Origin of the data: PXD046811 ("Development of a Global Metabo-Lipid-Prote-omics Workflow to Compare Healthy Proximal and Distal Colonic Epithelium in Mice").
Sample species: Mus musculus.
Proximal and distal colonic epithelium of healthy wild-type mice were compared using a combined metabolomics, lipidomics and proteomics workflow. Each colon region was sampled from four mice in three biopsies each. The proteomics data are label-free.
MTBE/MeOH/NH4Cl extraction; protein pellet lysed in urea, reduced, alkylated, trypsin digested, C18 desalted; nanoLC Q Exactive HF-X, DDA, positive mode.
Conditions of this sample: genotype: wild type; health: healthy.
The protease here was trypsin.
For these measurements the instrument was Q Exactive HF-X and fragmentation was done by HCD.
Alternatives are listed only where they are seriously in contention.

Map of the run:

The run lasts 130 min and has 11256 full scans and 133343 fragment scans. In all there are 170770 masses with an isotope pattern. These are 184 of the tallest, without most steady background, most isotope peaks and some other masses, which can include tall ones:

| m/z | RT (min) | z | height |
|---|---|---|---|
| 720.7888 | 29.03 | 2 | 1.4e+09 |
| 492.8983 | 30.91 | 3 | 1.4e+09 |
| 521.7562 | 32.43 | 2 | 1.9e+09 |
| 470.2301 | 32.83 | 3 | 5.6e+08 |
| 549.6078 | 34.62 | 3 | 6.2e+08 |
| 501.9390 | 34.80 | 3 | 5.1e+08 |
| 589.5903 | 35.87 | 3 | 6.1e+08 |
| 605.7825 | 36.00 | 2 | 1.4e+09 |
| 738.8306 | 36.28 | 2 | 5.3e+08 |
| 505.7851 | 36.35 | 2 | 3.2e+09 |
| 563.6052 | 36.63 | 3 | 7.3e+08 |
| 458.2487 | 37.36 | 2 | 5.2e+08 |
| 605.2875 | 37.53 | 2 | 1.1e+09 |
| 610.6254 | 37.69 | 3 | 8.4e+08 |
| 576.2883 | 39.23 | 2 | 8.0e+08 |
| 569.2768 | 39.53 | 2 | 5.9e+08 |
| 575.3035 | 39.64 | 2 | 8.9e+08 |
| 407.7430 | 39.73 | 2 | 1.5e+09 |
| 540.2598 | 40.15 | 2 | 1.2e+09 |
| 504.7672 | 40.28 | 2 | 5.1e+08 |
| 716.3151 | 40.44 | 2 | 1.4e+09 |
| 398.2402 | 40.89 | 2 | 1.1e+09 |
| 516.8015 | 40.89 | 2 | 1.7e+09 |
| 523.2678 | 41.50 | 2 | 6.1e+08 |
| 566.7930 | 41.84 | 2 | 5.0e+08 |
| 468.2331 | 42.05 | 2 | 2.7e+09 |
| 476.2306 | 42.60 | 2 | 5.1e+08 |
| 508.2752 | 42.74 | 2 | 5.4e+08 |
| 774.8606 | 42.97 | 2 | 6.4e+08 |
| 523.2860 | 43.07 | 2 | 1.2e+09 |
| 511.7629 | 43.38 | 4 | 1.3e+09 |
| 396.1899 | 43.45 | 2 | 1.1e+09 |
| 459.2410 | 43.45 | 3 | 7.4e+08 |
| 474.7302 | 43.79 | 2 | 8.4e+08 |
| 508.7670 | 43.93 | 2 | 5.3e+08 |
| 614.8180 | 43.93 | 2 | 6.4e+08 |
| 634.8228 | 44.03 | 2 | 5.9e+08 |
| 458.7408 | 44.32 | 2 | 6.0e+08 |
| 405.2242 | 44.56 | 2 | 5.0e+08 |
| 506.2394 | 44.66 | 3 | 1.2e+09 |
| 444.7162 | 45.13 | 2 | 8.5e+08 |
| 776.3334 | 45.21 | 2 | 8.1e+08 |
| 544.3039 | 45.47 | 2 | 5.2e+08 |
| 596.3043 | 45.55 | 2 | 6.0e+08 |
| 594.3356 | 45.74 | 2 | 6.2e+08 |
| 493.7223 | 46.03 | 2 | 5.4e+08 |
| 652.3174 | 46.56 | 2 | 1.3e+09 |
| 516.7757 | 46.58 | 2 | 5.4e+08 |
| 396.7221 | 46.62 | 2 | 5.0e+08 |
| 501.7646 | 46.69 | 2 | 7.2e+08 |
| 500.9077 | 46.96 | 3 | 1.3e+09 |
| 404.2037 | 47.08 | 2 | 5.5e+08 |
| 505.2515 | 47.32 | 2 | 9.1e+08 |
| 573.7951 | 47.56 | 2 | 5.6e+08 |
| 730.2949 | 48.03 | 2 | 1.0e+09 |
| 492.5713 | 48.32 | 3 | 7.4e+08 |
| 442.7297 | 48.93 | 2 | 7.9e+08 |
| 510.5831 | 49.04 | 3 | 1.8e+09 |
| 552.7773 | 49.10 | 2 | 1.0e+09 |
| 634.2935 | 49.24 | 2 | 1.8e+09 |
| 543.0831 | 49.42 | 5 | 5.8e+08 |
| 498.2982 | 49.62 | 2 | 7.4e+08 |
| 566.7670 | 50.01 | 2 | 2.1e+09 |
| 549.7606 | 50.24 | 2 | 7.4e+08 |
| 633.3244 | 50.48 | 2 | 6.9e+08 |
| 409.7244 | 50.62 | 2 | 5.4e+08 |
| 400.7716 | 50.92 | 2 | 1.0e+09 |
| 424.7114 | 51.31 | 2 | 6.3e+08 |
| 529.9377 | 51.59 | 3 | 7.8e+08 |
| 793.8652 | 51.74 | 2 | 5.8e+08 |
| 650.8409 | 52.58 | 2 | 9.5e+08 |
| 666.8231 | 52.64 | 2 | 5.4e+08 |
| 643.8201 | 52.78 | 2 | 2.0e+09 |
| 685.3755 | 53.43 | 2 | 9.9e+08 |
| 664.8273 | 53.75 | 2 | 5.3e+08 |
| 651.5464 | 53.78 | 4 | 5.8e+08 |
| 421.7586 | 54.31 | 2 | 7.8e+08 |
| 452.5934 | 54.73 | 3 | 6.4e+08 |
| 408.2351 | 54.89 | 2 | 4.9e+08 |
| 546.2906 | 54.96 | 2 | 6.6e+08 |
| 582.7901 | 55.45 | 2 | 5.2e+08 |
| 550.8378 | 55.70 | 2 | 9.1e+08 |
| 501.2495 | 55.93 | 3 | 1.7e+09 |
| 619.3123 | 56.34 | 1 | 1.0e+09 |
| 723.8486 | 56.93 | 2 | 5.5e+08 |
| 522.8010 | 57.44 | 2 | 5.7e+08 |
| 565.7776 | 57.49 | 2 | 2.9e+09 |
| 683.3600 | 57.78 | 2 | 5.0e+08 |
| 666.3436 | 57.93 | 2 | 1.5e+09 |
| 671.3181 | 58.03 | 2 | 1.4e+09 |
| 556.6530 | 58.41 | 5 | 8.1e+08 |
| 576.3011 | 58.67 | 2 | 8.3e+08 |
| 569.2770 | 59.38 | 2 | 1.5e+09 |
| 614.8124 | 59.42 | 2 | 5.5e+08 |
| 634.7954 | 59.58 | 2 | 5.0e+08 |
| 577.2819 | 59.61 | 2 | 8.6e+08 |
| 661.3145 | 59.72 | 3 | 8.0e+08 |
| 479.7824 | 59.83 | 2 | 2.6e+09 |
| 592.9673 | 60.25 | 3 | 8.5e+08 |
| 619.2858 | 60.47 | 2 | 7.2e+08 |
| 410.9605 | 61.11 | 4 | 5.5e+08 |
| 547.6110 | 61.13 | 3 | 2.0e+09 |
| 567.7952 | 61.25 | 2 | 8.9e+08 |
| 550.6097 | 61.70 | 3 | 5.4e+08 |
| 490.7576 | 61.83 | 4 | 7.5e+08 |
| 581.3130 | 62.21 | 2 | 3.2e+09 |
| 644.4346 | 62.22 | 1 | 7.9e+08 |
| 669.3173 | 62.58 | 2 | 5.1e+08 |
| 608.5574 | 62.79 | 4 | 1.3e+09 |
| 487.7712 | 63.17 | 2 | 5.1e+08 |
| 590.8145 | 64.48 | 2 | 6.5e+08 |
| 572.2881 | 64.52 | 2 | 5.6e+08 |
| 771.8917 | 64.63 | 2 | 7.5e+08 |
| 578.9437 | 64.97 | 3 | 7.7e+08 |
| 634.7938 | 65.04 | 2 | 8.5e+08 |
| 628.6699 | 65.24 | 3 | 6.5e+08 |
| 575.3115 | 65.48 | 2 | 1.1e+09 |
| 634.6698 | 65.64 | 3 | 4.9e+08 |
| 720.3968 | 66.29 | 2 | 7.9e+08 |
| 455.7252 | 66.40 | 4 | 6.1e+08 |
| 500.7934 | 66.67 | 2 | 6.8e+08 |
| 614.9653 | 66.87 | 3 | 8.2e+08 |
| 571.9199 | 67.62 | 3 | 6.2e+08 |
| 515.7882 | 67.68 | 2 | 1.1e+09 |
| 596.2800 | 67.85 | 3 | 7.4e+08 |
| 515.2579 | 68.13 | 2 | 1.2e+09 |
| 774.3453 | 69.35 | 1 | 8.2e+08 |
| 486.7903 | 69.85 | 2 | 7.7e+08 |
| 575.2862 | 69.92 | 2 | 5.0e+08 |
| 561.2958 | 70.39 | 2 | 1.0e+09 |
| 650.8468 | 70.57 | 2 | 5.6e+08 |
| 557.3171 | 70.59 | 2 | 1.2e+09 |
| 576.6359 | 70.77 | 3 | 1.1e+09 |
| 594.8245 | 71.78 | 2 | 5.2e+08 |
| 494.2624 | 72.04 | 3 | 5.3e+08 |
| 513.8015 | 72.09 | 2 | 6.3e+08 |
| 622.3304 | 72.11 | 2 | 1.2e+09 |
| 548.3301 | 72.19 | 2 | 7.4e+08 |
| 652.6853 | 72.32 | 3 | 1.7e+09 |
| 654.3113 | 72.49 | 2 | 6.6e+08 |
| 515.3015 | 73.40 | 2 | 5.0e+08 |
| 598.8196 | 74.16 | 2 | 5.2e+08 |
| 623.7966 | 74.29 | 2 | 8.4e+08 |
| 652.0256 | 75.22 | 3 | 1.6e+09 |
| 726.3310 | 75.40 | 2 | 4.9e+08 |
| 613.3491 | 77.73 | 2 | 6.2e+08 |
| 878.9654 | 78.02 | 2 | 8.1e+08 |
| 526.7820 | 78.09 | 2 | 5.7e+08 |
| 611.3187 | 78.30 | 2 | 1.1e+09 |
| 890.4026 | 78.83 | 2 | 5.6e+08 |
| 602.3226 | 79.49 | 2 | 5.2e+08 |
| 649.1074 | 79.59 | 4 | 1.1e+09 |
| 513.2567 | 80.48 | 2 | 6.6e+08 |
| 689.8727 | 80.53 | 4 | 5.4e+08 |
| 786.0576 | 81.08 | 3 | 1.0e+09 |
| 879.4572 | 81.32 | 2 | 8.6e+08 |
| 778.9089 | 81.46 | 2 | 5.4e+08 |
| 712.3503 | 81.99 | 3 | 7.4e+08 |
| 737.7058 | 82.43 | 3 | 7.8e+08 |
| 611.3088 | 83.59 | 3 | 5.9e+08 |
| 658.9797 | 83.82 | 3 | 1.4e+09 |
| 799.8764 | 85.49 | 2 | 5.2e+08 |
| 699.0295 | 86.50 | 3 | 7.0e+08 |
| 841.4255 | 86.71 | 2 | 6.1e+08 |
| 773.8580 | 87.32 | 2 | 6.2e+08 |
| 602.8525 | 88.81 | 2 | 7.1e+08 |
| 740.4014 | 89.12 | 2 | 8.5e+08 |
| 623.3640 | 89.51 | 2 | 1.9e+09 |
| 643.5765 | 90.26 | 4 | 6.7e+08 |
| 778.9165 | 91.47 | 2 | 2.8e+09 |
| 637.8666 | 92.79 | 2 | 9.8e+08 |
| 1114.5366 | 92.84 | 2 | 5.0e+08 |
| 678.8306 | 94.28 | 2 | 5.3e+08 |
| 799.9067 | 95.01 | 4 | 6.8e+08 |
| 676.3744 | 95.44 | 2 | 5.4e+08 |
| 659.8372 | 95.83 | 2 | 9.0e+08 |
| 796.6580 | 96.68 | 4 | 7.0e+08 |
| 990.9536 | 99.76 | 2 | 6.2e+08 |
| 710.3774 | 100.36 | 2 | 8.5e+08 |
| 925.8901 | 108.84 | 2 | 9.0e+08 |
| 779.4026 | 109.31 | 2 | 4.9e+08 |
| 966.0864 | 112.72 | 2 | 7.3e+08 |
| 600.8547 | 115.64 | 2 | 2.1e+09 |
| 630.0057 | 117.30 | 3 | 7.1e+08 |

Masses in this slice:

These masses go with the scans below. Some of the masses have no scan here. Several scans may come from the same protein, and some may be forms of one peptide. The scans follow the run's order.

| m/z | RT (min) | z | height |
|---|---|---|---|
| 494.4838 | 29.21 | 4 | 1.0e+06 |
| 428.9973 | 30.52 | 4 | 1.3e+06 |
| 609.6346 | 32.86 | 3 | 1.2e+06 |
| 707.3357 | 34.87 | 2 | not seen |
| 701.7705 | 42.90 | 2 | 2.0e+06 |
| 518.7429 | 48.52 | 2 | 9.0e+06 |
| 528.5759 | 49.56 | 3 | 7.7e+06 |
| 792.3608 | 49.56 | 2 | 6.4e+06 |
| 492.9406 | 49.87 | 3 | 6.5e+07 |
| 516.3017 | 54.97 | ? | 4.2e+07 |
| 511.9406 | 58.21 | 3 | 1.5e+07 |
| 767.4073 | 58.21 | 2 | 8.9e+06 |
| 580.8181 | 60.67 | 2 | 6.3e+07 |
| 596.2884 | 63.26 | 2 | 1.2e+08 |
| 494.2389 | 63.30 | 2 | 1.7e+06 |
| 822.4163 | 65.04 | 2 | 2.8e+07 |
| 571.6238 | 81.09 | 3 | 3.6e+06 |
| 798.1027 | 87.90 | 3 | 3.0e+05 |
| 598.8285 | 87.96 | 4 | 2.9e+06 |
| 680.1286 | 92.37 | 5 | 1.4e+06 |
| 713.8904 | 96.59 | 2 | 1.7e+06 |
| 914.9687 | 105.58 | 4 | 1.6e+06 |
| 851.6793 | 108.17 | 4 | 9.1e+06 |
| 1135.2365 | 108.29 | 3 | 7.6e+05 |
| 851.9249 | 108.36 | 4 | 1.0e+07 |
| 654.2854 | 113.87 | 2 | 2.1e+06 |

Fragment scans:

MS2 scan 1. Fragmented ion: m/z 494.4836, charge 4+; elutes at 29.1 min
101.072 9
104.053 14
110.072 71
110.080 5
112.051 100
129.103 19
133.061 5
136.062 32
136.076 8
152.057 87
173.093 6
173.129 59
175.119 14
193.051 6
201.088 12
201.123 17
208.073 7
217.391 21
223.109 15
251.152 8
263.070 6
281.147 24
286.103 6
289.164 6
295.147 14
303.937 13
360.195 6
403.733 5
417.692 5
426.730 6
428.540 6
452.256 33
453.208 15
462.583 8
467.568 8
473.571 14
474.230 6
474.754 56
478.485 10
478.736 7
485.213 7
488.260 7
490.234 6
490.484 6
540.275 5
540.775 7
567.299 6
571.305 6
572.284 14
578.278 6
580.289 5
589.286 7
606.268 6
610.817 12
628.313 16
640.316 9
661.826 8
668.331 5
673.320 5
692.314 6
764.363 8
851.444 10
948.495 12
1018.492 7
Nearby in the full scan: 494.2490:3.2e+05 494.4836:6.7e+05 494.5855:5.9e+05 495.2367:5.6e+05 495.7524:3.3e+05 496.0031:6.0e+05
Proposed peptide: HLNSHMNALHQGM[+15.9949]QANR [99%]
Peak assignments: imm(H) 110.072 | b8++ 453.208 | imm(M) 104.053 | b5++ 295.147 | y1 175.119 | precursor-CH4SO++++ 478.485 | imm(Q) 101.072 | b2 251.152 | y4 488.260 | b9 1018.492 | b5 589.286 | precursor-CH4SO++++ isotope 478.736 | b10++ 578.278 | b11+++ 428.540 | y6 692.314 | precursor-NH3++++ isotope 490.484 | precursor-NH3++++ 490.234 | y2 289.164 | b7++ 417.692

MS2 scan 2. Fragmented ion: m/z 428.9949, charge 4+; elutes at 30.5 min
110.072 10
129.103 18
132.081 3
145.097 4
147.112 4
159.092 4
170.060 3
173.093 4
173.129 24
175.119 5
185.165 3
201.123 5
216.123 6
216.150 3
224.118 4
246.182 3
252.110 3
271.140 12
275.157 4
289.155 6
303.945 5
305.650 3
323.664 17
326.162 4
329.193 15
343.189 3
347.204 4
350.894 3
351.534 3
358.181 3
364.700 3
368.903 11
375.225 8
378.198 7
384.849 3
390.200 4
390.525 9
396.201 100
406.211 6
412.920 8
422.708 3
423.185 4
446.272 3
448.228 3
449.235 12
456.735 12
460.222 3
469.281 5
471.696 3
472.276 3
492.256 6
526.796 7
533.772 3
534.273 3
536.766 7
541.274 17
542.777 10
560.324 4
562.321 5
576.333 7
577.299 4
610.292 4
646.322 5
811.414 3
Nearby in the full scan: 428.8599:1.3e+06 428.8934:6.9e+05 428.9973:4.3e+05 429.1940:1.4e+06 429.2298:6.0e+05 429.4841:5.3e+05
Proposed peptide: RKPQAEKVDVIAGSSK [90%]
Peak assignments: y1-H2O 129.103 | y5 449.235 | b10++ 576.333 | y4 378.198 | b9++ 526.796 | b8++ 469.281 | y6 562.321 | y1 147.112 | b9+++ 351.534

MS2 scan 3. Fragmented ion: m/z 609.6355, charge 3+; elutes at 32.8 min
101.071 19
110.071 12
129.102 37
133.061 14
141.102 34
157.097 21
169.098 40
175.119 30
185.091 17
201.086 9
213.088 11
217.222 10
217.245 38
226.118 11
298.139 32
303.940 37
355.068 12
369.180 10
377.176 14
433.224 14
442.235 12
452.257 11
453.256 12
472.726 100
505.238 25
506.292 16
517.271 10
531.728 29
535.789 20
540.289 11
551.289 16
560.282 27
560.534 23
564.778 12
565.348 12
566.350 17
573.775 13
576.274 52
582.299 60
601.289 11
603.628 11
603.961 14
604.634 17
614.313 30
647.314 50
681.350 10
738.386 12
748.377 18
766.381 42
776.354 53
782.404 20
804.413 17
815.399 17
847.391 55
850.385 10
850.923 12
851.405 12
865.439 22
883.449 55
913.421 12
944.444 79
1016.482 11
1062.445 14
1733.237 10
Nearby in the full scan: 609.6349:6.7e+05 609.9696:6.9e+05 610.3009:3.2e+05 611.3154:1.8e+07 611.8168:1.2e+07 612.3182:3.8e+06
Proposed peptide: SPTKAEPATPAEAAQSDR [99%]
Peak assignments: y9++ 472.726 | y9 944.444 | y8 847.391 | b9 883.449 | y7 776.354 | y5 576.274 | y6 647.314 | int(PA) 169.098 | int(PA-CO) 141.102 | int(AEP) 298.139 | b6 614.313 | y1 175.119 | y4 505.238 | b9-H2O 865.439 | a2 157.097 | b8 782.404 | imm(Q) 101.071 | b2 185.091 | y3 377.176 | b9-H2O++ 433.224 | precursor-NH3+++ 603.961 | b9++ 442.235 | precursor-H2O+++ 603.628 | b11-H2O++ 517.271 | int(AEPA) 369.180 | int(AE) 201.086

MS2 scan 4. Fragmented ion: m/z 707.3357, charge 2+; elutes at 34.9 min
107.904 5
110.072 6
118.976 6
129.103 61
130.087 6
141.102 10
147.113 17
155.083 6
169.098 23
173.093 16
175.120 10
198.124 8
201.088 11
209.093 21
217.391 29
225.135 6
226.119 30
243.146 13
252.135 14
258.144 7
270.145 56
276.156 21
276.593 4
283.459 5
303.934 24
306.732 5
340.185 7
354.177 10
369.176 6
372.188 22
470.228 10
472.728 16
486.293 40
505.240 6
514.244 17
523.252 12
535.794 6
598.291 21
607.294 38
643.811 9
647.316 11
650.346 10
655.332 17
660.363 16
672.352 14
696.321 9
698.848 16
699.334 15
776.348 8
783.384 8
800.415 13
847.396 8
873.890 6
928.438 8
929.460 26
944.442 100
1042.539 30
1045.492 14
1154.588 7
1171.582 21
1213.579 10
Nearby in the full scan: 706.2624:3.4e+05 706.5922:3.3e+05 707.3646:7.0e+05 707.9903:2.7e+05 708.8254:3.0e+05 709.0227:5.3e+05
Relative to scan 3, the neutral mass is about 413.23 Da lighter. Recurring here: that scan's y1, y4, y6, y7, y8, y9 and y9++. Moved by the same mass: scan 3's b6 to 201.088 (b2 here), b8 to 369.176 (b4 here), b9 to 470.228 (b5 here).
Proposed peptide: AEPATPAEAAQSDR [99%]
Peak assignments: y9 944.442 | a3 270.145 | y12++ 607.294 | y12-H2O++ 598.291 | y10-H2O++ 514.244 | y9++ 472.728 | a2 173.093 | y10 1045.492 | y10++ 523.252 | b2 201.088 | y6 647.316 | y1 175.120 | y12 1213.579 | b5 470.228 | y8 847.396 | y7 776.348 | b4 369.176 | y4 505.240
Probably co-isolated: NKELEQGEPIEK (2+, m/z 707.37): y1 147.113 | b2 243.146 | y2 276.156 | b3 372.188 | y4 486.293 | y7 800.415 | b8 928.438 | y8 929.460 | y9 1042.539 | y10 1171.582

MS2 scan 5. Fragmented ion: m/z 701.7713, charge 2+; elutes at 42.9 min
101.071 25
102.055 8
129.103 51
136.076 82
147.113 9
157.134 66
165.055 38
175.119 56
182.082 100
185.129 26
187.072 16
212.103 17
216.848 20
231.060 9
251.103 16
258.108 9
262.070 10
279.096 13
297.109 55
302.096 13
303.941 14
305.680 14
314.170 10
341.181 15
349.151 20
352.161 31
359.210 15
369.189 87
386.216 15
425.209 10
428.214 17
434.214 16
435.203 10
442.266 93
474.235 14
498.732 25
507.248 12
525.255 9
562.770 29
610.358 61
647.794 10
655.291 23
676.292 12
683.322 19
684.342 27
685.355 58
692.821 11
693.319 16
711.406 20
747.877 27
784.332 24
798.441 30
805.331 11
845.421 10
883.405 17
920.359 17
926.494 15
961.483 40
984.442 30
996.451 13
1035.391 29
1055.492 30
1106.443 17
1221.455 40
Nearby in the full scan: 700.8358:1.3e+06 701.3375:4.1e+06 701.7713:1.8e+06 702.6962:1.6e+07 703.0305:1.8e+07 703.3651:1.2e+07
Proposed peptide: KVMDSDEDDADY [99%]
Peak assignments: y1 182.082 | imm(Y) 136.076 | y2 297.109 | b11 1221.455 | b9 1035.391 | b10 1106.443 | b8 920.359 | b3 359.210 | b4 474.235 | y2-H2O 279.096 | int(DDA) 302.096 | b6 676.292 | b7 805.331 | imm(E) 102.055
Probably co-isolated: ALPDKSPPSSAEQSTPAPPTK (3+, m/z 702.70): y1 147.113 | b2 185.129 | y4 442.266 | y6 610.358 | y7 711.406 | y9 926.494

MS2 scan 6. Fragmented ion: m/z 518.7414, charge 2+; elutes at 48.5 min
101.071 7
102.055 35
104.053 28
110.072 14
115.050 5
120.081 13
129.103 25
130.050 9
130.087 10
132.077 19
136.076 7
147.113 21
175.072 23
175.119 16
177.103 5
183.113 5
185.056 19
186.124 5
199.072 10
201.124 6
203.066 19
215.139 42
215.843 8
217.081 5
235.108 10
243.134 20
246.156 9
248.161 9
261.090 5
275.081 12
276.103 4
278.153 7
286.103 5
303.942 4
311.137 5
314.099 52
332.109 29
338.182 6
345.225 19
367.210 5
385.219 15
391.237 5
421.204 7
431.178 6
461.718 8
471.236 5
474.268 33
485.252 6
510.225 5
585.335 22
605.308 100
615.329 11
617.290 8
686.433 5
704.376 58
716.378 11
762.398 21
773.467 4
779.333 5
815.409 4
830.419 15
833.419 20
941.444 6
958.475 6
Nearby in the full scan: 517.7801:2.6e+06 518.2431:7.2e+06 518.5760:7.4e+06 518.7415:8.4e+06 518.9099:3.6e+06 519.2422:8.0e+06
Proposed peptide: NC[+57.0215]FSHLMK [95%]
Peak assignments: imm(M) 104.053 | y1-H2O 129.103 | y6 762.398 | y1 147.113 | imm(H) 110.072 | imm(F) 120.081 | b2 275.081 | y5 615.329 | y1-NH3 130.087 | y7++ 461.718 | y2 278.153 | y3 391.237 | precursor-NH3++ 510.225
Probably co-isolated: DSEVMEVAR (2+, m/z 518.24): y1 175.119 | b2 203.066 | y2 246.156 | b3 332.109 | y3 345.225 | b4 431.178 | y4 474.268 | y5 605.308 | y6 704.376 | y7 833.419

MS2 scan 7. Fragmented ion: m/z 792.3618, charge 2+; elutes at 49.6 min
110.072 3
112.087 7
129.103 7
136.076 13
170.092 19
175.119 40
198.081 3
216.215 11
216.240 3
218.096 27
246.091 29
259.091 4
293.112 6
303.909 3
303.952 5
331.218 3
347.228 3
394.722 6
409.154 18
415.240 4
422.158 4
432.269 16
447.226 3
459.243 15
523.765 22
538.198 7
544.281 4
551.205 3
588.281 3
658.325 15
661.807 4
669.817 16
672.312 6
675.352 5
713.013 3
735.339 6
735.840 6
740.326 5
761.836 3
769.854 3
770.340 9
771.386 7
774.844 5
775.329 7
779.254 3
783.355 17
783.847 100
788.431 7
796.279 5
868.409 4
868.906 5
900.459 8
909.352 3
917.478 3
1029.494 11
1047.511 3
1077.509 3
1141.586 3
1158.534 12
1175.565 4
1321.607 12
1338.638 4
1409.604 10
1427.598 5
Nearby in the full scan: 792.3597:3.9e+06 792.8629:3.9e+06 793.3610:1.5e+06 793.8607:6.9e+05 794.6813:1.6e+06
Proposed peptide: NMYEEEINETRR [99%]
Peak assignments: precursor-NH3++ 783.847 | y1 175.119 | b2 246.091 | a2 218.096 | y8++ 523.765 | b3 409.154 | precursor-H2O++ 783.355 | y10++ 669.817 | y3 432.269 | y5-NH3 658.325 | y7++ 459.243 | imm(Y) 136.076 | y9-NH3 1158.534 | y10-NH3 1321.607 | y8-NH3 1029.494 | b11 1409.604 | y7-NH3 900.459 | b4 538.198 | imm(R-NH3) 112.087 | y6 788.431 | int(YE) 293.112 | y11++ isotope 735.840 | y11++ 735.339 | y6++ 394.722 | y5 675.352 | b6 796.279 | y10 1338.638 | int(YEE) 422.158 | y3-NH3 415.240 | y9 1175.565 | int(EE) 259.091 | y4-NH3 544.281 | y9++ 588.281 | y7 917.478 | b6-NH3 779.254 | y2 331.218

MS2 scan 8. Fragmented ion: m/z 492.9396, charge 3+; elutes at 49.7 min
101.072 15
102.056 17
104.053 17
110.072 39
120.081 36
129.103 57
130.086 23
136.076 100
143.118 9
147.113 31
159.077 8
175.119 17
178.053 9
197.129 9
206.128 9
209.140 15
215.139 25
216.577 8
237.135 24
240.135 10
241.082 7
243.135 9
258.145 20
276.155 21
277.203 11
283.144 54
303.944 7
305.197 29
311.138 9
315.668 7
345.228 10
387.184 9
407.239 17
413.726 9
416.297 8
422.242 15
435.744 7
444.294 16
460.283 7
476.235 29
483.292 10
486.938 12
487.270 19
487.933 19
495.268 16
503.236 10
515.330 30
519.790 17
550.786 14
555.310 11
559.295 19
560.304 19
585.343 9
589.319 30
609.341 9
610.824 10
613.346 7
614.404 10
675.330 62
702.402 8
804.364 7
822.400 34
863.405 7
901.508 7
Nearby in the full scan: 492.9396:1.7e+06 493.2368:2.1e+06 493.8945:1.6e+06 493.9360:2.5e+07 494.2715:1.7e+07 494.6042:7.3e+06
Proposed peptide: QKKFDQLLAEEK [90%]
Peak assignments: y1-H2O 129.103 | imm(F) 120.081 | y1 147.113 | y5 589.319 | y4 476.235 | y1-NH3 130.086 | y2 276.155 | y2-H2O 258.145 | precursor-H2O+++ isotope 487.270 | imm(E) 102.056 | a1 101.072 | precursor-H2O+++ 486.938 | b2-NH3 240.135 | y10++ 610.824 | y3-H2O 387.184 | y6 702.402 | b5-NH3++ 315.668 | b7-H2O++ 435.744

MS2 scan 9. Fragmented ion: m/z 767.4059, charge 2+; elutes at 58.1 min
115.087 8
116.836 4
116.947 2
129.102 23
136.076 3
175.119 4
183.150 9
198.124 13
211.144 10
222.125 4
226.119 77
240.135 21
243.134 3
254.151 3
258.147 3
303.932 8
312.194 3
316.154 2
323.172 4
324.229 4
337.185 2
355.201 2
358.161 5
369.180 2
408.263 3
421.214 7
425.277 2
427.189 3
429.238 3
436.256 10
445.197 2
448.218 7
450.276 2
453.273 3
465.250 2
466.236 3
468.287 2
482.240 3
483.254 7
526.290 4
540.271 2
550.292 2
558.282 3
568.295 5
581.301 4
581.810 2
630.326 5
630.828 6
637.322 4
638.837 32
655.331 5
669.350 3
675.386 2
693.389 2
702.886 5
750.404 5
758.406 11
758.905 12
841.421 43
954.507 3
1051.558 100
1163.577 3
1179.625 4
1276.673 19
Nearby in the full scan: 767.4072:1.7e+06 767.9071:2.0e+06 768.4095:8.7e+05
Proposed peptide: EKPQPIPYVYGSR [99%]
Peak assignments: y9 1051.558 | int(PQ) 226.119 | y7 841.421 | y11++ 638.837 | b2-H2O 240.135 | y11 1276.673 | int(PQ-CO) 198.124 | precursor-NH3++ 758.905 | precursor-H2O++ 758.406 | int(PI) 211.144 | int(PQPI) 436.256 | int(PI-CO) 183.150 | b4 483.254 | y7++ 421.214 | y11-NH3++ isotope 630.828 | y11-NH3++ 630.326 | y12++ 702.886 | y10 1179.625 | y9++ 526.290 | y5 581.301 | y1 175.119 | int(PQP) 323.172 | imm(Y) 136.076 | y4 482.240 | b2 258.147 | y8 954.507 | b4-NH3 466.236 | b4-H2O 465.250 | b6-H2O 675.386 | b3 355.201 | b6 693.389 | b3-H2O 337.185

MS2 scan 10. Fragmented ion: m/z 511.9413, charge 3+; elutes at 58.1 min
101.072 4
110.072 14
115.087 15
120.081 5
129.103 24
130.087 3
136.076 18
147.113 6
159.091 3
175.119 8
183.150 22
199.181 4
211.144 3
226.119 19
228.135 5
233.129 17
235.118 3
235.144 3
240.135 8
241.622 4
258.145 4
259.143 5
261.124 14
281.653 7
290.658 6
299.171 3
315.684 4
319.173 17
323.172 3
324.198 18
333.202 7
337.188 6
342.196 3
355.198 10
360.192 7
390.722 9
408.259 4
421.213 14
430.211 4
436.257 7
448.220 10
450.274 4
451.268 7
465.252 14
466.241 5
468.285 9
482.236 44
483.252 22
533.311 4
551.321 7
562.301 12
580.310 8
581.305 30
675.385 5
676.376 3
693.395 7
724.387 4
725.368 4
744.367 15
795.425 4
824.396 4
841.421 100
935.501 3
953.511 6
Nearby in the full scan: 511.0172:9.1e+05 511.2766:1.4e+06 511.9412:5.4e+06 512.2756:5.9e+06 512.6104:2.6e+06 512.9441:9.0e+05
The same neutral mass as scan 9, in a different charge state and at about the same time. Recurring here: scan 9's b3, b4, b6, y1, y4, y5, y7 and y7++.
Proposed peptide: EKPQPIPYVYGSR [99%]
Peak assignments: y7 841.421 | y4 482.236 | y5 581.305 | int(PI-CO) 183.150 | b4 483.252 | int(PQ) 226.119 | imm(Y) 136.076 | y3 319.173 | b4-H2O++ 233.129 | y6 744.367 | int(PY) 261.124 | y7++ 421.213 | b5-H2O 562.301 | b3 355.198 | y1 175.119 | b5 580.310 | b2-H2O 240.135 | b6 693.395 | int(KPQP) 451.268 | b5-H2O++ 281.653 | int(PYV) 360.192 | int(PQPI) 436.257 | b3-H2O 337.188 | b8 953.511 | b5++ 290.658 | b6-H2O 675.385 | int(PQPIP) 533.311 | y7-NH3 824.396 | imm(Q) 101.072 | y4++ 241.622 | b2 258.145 | int(PQP) 323.172 | int(PI) 211.144 | b8-H2O 935.501

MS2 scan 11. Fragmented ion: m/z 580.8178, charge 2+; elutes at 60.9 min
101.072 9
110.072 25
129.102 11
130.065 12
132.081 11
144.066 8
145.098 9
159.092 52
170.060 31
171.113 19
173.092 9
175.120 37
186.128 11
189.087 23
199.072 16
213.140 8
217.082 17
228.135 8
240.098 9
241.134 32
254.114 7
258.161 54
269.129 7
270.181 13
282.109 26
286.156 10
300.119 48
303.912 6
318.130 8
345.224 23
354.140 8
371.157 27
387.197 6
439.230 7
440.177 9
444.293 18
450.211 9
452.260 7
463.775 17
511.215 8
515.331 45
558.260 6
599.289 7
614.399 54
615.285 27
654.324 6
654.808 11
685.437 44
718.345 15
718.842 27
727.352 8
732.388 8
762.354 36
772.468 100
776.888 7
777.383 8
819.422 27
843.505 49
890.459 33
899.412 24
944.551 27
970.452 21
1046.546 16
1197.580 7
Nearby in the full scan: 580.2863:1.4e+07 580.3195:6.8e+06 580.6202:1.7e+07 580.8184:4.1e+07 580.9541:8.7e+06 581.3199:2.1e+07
Proposed peptide: DTTASAVAVGLR [99%]
Peak assignments: y8 772.468 | y6 614.399 | y9 843.505 | b3-H2O 300.119 | y5 515.331 | y7 685.437 | y1 175.120 | y10 944.551 | b4-H2O 371.157 | y3 345.224 | a2 189.087 | int(AV) 171.113 | y4 444.293 | b2 217.082 | y10-H2O++ 463.775 | b2-H2O 199.072 | int(VAV) 270.181 | int(TA) 173.092 | int(TA-CO) 145.098 | b3 318.130 | int(AVG) 228.135
Probably co-isolated: WVQQNIAHFGGNPDR (3+, m/z 580.29): b2 286.156 | y3 387.197 | y5 558.260 | y6 615.285 | y7 762.354 | y8 899.412 | y9 970.452 | y11 1197.580

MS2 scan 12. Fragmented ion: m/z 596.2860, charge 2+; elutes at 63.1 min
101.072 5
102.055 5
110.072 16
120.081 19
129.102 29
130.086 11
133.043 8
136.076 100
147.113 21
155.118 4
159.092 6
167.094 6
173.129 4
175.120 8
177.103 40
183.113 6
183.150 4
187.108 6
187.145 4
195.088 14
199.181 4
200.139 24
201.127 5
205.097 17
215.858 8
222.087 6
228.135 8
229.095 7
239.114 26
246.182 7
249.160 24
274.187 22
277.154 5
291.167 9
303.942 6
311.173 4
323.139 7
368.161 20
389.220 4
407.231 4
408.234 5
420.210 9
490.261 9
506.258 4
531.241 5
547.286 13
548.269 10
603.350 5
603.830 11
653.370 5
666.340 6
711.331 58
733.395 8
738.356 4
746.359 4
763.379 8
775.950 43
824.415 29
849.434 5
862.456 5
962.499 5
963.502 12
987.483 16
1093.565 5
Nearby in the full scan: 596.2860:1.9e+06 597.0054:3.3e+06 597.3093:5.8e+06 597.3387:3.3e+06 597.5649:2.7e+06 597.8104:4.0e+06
Proposed peptide: GFYIYQEGSK [99%]
Peak assignments: imm(Y) 136.076 | y6 711.331 | a2 177.103 | y1-H2O 129.102 | y7 824.415 | int(YI-CO) 249.160 | y1 147.113 | b3 368.161 | imm(F) 120.081 | b2 205.097 | y8 987.483 | y1-NH3 130.086 | y5 548.269 | y4 420.210 | y3 291.167 | int(YI) 277.154 | y5-NH3 531.241 | imm(E) 102.055 | imm(Q) 101.072

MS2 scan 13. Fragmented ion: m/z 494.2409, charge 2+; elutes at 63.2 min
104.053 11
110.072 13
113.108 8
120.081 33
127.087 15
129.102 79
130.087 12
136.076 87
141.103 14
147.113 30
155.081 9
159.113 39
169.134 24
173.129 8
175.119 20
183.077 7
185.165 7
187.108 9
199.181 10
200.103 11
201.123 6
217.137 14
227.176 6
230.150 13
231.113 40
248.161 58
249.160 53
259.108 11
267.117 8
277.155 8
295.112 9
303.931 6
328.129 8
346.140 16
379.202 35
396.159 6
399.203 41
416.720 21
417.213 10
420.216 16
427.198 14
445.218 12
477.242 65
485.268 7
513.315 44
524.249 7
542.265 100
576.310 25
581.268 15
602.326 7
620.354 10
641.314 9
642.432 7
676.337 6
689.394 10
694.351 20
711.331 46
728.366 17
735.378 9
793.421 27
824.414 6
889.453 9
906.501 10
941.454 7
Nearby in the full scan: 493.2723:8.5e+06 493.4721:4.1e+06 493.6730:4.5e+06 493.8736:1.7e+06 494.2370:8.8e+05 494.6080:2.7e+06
Against scan 12, the neutral mass is about 204.09 Da lighter. The peaks in common include scan 12's y1, y6 and y7.
Proposed peptide: YIYQEGSK [75%]; alternatively something unlisted [25%]
Peak assignments: imm(Y) 136.076 | y1-H2O 129.102 | a2 249.160 | y6 711.331 | y1 147.113 | y1-NH3 130.087 | b2 277.155 | y7 824.414

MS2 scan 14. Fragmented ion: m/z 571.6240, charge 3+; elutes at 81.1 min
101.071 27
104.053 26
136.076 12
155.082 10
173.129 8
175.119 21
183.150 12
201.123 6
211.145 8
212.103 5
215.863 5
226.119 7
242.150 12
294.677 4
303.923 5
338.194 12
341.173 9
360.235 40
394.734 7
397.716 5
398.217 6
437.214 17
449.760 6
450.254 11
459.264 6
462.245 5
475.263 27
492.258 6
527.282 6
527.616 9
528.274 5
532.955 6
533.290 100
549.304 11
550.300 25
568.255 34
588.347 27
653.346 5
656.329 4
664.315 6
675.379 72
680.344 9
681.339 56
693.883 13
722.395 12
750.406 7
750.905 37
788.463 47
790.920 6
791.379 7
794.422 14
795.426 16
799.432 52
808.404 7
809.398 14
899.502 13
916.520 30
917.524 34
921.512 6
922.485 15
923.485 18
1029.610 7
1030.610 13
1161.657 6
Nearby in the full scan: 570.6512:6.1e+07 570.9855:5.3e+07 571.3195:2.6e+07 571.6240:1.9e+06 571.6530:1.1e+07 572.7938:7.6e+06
Proposed peptide: ATEVMMQYVENLKR at M+1 [35%]; alternatively something unlisted [65%]
Peak assignments: imm(Q) 101.071 | imm(M) 104.053 | y1 175.119 | imm(Y) 136.076 | b2-H2O 155.082 | y7 921.512 | y10++ 656.329

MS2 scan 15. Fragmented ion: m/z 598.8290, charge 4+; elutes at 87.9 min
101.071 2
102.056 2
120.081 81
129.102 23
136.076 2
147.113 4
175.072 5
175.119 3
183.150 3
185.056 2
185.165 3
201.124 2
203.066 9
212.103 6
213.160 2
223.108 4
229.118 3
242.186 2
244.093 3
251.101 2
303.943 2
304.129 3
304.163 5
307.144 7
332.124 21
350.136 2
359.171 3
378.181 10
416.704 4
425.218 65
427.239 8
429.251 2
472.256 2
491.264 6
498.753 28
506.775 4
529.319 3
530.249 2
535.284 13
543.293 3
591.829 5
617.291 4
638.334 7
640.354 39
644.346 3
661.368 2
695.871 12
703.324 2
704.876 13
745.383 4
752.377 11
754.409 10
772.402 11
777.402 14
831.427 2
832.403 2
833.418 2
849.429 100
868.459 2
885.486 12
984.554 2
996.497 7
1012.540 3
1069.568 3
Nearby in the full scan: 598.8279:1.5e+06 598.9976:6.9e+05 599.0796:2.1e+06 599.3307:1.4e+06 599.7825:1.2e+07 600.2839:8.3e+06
Proposed peptide: KMGLVDQLVEPLGPGIKSPEER [99%]
Peak assignments: y12++ 640.354 | y10++ 535.284 | y13++ 704.876 | y13-H2O++ 695.871 | b8 885.486 | b7 772.402 | y14++ 754.409 | y12+++ 427.239 | int(GPG) 212.103 | y2 304.163 | y11++ 591.829 | y9++ 506.775 | y5 617.291 | y6 745.383 | b5 529.319 | b6 644.346 | y10 1069.568 | y1 175.119 | y9 1012.540 | imm(E) 102.056 | b9 984.554 | b8-NH3 868.459 | imm(Q) 101.071
Probably co-isolated: DSFPNFLAC[+57.0215]K (2+, m/z 599.78): y1 147.113 | b2 203.066 | y2 307.144 | b3 350.136 | y3 378.181 | y4 491.264 | y5 638.334 | y6 752.377 | y7 849.429 | y8 996.497

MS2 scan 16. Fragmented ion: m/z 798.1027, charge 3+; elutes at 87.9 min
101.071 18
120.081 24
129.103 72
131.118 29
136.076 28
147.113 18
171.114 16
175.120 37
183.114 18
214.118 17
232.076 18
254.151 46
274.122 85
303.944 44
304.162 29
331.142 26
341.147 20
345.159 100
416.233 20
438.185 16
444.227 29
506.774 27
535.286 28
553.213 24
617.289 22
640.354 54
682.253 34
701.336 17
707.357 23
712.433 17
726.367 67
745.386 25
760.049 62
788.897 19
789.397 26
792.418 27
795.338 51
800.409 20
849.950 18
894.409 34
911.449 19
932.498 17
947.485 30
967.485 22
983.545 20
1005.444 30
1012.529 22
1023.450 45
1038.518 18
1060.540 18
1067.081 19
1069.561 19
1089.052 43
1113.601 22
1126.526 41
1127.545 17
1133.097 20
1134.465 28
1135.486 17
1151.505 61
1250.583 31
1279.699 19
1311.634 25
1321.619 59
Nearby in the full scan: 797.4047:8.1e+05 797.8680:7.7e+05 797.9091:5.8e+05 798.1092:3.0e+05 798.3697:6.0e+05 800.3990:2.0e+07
The same neutral mass as scan 15, at another charge and at about the same time. Recurring here: that scan's y1, y2, y5, y6, y9++, y10, y10++ and y12++.
Proposed peptide: KMGLVDQLVEPLGPGIKSPEER [90%]
Peak assignments: y12++ 640.354 | y1 175.120 | y2 304.162 | y10++ 535.286 | y9++ 506.774 | precursor-NH3+++ 792.418 | y6 745.386 | b10 1113.601 | y5 617.289 | y10 1069.561 | y12 1279.699 | y20++ 1067.081 | imm(Q) 101.071 | y17++ 932.498

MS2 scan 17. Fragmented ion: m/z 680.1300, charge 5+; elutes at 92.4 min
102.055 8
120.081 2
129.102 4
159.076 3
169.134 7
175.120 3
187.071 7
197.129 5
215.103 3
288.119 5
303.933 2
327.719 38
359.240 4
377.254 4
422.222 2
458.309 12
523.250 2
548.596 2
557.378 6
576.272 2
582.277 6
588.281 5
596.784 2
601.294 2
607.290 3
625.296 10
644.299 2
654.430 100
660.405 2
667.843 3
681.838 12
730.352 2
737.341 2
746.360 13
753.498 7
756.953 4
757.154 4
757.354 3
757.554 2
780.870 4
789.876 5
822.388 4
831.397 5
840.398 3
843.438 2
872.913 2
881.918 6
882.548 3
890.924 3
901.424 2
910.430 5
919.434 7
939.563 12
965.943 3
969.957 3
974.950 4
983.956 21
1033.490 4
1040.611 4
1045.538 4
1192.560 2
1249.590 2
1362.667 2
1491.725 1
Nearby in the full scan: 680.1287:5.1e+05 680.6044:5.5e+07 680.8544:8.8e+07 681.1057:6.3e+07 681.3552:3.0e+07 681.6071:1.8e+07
Proposed peptide: no confident match

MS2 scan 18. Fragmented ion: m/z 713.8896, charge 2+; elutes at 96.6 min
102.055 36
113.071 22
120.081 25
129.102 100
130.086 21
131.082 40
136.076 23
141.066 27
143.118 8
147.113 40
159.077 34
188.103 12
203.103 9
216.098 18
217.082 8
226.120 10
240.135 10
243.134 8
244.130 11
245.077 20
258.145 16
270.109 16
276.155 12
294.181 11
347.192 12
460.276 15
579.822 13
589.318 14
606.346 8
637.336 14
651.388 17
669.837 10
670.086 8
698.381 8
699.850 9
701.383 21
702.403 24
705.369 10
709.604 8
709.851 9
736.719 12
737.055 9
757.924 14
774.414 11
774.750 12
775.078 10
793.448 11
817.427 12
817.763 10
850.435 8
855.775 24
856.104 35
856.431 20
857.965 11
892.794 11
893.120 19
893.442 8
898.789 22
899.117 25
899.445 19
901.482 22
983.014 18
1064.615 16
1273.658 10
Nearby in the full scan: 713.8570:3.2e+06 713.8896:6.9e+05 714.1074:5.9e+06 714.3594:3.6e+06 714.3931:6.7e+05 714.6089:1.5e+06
Proposed peptide: NTFN[+0.9840]GKLPFLFK [70%]; alternatively something unlisted [30%]
Peak assignments: y1-H2O 129.102 | y1 147.113 | imm(F) 120.081 | y1-NH3 130.086 | b2 216.098 | y5 651.388 | y9 1064.615 | a2 188.103 | y2 294.181 | y10++ 606.346

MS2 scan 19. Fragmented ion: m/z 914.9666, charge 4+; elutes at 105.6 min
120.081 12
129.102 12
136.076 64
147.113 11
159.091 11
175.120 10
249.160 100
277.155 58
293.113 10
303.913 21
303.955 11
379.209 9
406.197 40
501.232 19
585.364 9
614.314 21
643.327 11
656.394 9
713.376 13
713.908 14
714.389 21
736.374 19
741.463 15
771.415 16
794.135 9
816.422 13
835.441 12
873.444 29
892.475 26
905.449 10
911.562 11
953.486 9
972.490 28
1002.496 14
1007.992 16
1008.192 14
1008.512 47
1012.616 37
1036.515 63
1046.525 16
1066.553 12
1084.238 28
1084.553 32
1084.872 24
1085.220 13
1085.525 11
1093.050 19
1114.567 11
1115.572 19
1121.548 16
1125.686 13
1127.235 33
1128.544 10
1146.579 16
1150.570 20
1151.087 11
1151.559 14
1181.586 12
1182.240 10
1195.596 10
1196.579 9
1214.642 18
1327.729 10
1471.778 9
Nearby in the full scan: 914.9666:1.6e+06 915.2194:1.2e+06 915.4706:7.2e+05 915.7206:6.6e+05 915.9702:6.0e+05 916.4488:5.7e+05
Proposed peptide: LYELDGLREGPIDLGAC[+57.0215]NQDDWITAVRPVIEK at M+1 [99%]
Peak assignments: a2 249.160 | imm(Y) 136.076 | y18++ 1036.515 | b2 277.155 | b3 406.197 | y9 1012.616 | y30+++ 1127.235 | y19-NH3++ 1084.553 | y16++ 972.490 | y29+++ 1084.238 | y15++ 892.475 | y20++ 1150.570 | b13++ 736.374 | y19++ 1093.050 | y13++ 771.415 | y28+++ 1046.525 | y17++ 1007.992 | b10 1146.579 | y6 741.463 | y27+++ 1008.192 | y12++ 713.908 | y10 1125.686 | y31+++ 1181.586 | y14++ 835.441 | y1-H2O 129.102 | imm(W) 159.091 | y8 911.562 | y1 147.113 | int(YE) 293.113 | y5 585.364 | y11++ 656.394

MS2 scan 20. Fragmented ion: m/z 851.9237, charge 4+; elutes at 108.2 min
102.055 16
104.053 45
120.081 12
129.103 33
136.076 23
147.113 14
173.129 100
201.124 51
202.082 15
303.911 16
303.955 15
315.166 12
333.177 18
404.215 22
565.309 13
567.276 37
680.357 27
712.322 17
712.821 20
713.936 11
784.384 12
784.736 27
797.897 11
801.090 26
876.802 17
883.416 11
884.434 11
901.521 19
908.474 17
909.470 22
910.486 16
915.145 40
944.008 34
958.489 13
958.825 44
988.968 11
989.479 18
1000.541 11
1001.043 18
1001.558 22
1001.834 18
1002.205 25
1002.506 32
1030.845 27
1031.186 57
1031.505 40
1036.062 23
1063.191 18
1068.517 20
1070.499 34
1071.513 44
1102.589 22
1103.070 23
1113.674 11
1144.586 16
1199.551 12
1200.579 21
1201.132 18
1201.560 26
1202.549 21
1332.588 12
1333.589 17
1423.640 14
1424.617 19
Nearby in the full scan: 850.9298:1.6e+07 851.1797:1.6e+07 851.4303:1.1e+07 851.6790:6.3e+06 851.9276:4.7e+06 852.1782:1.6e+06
Proposed peptide: SLNSEMDNILAN[+0.9840]LRLPAKPEVSSDEDVQYR [70%]; alternatively something unlisted [30%]
Peak assignments: a2 173.129 | y27+++ isotope 1031.186 | b2 201.124 | imm(M) 104.053 | y25+++ 958.825 | y24+++ 915.145 | y27+++ 1030.845 | y21+++ 801.090 | imm(Y) 136.076 | y12++ isotope 712.821 | y21++ 1201.132 | y26+++ 1001.834 | y23+++ 876.802 | y12++ 712.322 | imm(E) 102.055 | y20++ 1144.586 | y12 1423.640 | y4 565.309 | b3 315.166

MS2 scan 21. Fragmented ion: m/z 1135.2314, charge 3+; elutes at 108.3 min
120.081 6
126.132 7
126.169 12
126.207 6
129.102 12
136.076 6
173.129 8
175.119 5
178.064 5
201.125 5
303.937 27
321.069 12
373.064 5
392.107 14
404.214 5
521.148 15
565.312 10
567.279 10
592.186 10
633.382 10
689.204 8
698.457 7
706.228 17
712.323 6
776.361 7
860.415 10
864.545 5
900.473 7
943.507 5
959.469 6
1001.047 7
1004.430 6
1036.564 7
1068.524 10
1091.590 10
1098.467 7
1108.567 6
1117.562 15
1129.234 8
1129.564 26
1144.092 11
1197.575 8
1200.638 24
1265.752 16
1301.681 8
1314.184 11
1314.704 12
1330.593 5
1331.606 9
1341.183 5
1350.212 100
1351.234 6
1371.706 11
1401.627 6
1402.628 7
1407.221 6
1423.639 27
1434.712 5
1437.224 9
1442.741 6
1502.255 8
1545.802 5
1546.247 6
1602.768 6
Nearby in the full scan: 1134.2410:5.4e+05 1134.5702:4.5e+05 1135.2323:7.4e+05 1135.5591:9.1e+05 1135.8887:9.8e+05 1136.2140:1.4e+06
Proposed peptide: SLNSEMDNILANLRLPAKPEVSSDEDVQYR [90%]
Peak assignments: y12 1423.639 | precursor-NH3+++ 1129.564 | y21++ 1200.638 | y20++ 1144.092 | y24++ 1371.706 | y23++ 1314.184 | y4 565.312 | y28+++ 1068.524 | y15++ 860.415 | y25++ 1437.224 | a2 173.129 | precursor-H2O+++ 1129.234 | y13++ 776.361 | y9 1098.467 | imm(Y) 136.076 | y19++ 1108.567 | y12++ 712.323 | b9 1004.430 | y1 175.119 | b2 201.125
Probably co-isolated: C[+57.0215]C[+57.0215]AEANPPAC[+57.0215]YGTVLAEFQPLVEEPKNLVK (3+, m/z 1135.55): b2 321.069 | b3 392.107 | b4 521.148 | b5 592.186 | y6 698.457 | b6 706.228 | y11 1265.752

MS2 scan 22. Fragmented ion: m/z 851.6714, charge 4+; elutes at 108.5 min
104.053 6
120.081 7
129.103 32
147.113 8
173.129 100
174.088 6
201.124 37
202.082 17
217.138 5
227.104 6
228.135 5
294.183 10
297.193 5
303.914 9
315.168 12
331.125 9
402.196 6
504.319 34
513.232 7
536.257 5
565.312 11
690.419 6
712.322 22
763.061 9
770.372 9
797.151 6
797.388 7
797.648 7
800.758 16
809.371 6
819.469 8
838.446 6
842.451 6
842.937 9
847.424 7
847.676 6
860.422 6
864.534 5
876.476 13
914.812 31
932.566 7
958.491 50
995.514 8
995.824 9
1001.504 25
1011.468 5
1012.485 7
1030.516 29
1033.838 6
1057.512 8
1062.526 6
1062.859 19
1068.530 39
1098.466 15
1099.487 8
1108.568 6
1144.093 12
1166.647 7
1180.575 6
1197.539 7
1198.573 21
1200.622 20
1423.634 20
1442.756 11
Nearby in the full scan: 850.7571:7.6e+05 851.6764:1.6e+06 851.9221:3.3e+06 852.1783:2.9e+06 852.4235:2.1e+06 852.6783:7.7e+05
The same neutral mass as scan 21, in a different charge state and at about the same time. The peaks in common include scan 21's y9, y12, y12++, y15++, y19++, y20++, y21++ and y28+++.
Proposed peptide: SLNSEMDNILANLRLPAKPEVSSDEDVQYR [90%]
Peak assignments: a2 173.129 | y25+++ 958.491 | y28+++ 1068.530 | b2 201.124 | y24+++ 914.812 | y27+++ 1030.516 | y26+++ 1001.504 | y12++ 712.322 | y12 1423.634 | y21++ 1200.622 | int(NS) 202.082 | y21+++ 800.758 | y9 1098.466 | y23+++ 876.476 | b3 315.168 | y20++ 1144.093 | y4 565.312 | int(NSE) 331.125 | b15++ 842.937 | y20+++ 763.061 | y10 1197.539 | precursor-NH3++++ 847.424 | b5-H2O 513.232 | b4 402.196 | y6 809.371 | y19++ 1108.568 | imm(M) 104.053 | int(NS-CO) 174.088 | y15++ 860.422 | precursor-NH3++++ isotope 847.676 | y22+++ 838.446 | int(PE) 227.104 | int(LN) 228.135 | int(PAK) 297.193
Probably co-isolated: KMFESFIESVPLFK (2+, m/z 851.45): y1 147.113 | y2 294.183 | y4 504.319 | b4 536.257 | y6 690.419 | y7 819.469 | b8 1012.485 | y10 1166.647 | y12 1442.756

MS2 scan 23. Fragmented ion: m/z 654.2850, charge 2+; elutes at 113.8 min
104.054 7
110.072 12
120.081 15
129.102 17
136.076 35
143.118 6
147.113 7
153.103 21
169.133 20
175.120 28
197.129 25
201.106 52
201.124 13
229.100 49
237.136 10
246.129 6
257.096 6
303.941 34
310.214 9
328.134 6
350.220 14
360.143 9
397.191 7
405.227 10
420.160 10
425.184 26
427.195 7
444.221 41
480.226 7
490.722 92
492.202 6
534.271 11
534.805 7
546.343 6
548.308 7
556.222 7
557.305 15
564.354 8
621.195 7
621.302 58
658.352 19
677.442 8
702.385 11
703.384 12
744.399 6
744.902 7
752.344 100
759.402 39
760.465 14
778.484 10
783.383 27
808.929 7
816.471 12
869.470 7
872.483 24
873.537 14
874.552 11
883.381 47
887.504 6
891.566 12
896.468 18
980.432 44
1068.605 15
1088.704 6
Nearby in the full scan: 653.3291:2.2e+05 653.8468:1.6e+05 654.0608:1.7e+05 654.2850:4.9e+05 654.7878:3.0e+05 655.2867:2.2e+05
Proposed peptide: C[+39.9949]LAPMMSEVMR [75%]; alternatively something unlisted [25%]
Peak assignments: y6 752.344 | y8++ 490.722 | y5 621.302 | a2 229.100 | y7 883.381 | y8 980.432 | y1 175.120 | b4 425.184 | y4 534.271 | y3 405.227 | int(PMM) 360.143 | b5 556.222 | imm(M) 104.054 | a4 397.191 | b2 257.096 | b3 328.134

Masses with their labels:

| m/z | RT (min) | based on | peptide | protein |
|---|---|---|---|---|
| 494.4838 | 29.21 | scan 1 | HLNSHMNALHQGM[+15.9949]QANR | G6pdx |
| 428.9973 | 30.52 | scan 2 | RKPQAEKVDVIAGSSK | Brd4 |
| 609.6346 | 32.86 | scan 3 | SPTKAEPATPAEAAQSDR | Mybbp1a |
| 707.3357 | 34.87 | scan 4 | AEPATPAEAAQSDR | Mybbp1a |
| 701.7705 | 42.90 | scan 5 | KVMDSDEDDADY | Pdcd5 |
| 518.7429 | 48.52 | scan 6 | NC[+57.0215]FSHLMK | Mpi |
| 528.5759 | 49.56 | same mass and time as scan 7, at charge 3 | NMYEEEINETRR | Lmnb1 |
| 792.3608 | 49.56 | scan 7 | NMYEEEINETRR | Lmnb1 |
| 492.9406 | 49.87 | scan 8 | QKKFDQLLAEEK | Myh11 (or a close relative) |
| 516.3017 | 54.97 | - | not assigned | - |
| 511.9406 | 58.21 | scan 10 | EKPQPIPYVYGSR | G6pdx |
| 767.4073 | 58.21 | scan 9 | EKPQPIPYVYGSR | G6pdx |
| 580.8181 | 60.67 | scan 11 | DTTASAVAVGLR | Hadha |
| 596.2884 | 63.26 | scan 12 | GFYIYQEGSK | Hadha |
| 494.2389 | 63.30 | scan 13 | YIYQEGSK (uncertain) | Hadha, if the peptide is right |
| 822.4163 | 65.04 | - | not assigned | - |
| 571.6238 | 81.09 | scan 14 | ATEVMMQYVENLKR at M+1 (only a guess) | Irag1, if the peptide is right |
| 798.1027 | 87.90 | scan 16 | KMGLVDQLVEPLGPGIKSPEER | Hadha |
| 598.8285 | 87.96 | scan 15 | KMGLVDQLVEPLGPGIKSPEER | Hadha |
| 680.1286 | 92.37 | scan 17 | not assigned | - |
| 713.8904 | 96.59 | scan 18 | NTFN[+0.9840]GKLPFLFK (uncertain) | Mpi, if the peptide is right |
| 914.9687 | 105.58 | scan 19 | LYELDGLREGPIDLGAC[+57.0215]NQDDWITAVRPVIEK at M+1 | Uchl5 |
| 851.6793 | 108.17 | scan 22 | SLNSEMDNILANLRLPAKPEVSSDEDVQYR | Hadha |
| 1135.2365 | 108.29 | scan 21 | SLNSEMDNILANLRLPAKPEVSSDEDVQYR | Hadha |
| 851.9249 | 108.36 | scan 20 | SLNSEMDNILAN[+0.9840]LRLPAKPEVSSDEDVQYR (uncertain) | Hadha, if the peptide is right |
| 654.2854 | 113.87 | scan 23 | C[+39.9949]LAPMMSEVMR (uncertain) | Hadha, if the peptide is right |

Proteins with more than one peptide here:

- Scans 1, 9 and 10: 2 peptides of Glucose-6-phosphate 1-dehydrogenase X (G6pdx, Q00612). These scans cover residues 120-136 and 475-487 of its 515 residues.
- Scans 3 and 4: 2 peptides of Myb-binding protein 1A (Mybbp1a, Q7TPV4). These scans cover residues 6-23 of its 1344 residues.
- Scans 11, 12, 15, 16, 21 and 22: 4 peptides of Trifunctional enzyme subunit alpha, mitochondrial (Hadha, Q8BMS1). These scans cover residues 214-235, 520-531, 635-644 and 647-676 of its 763 residues. Scans 13, 20 and 23 may belong here too.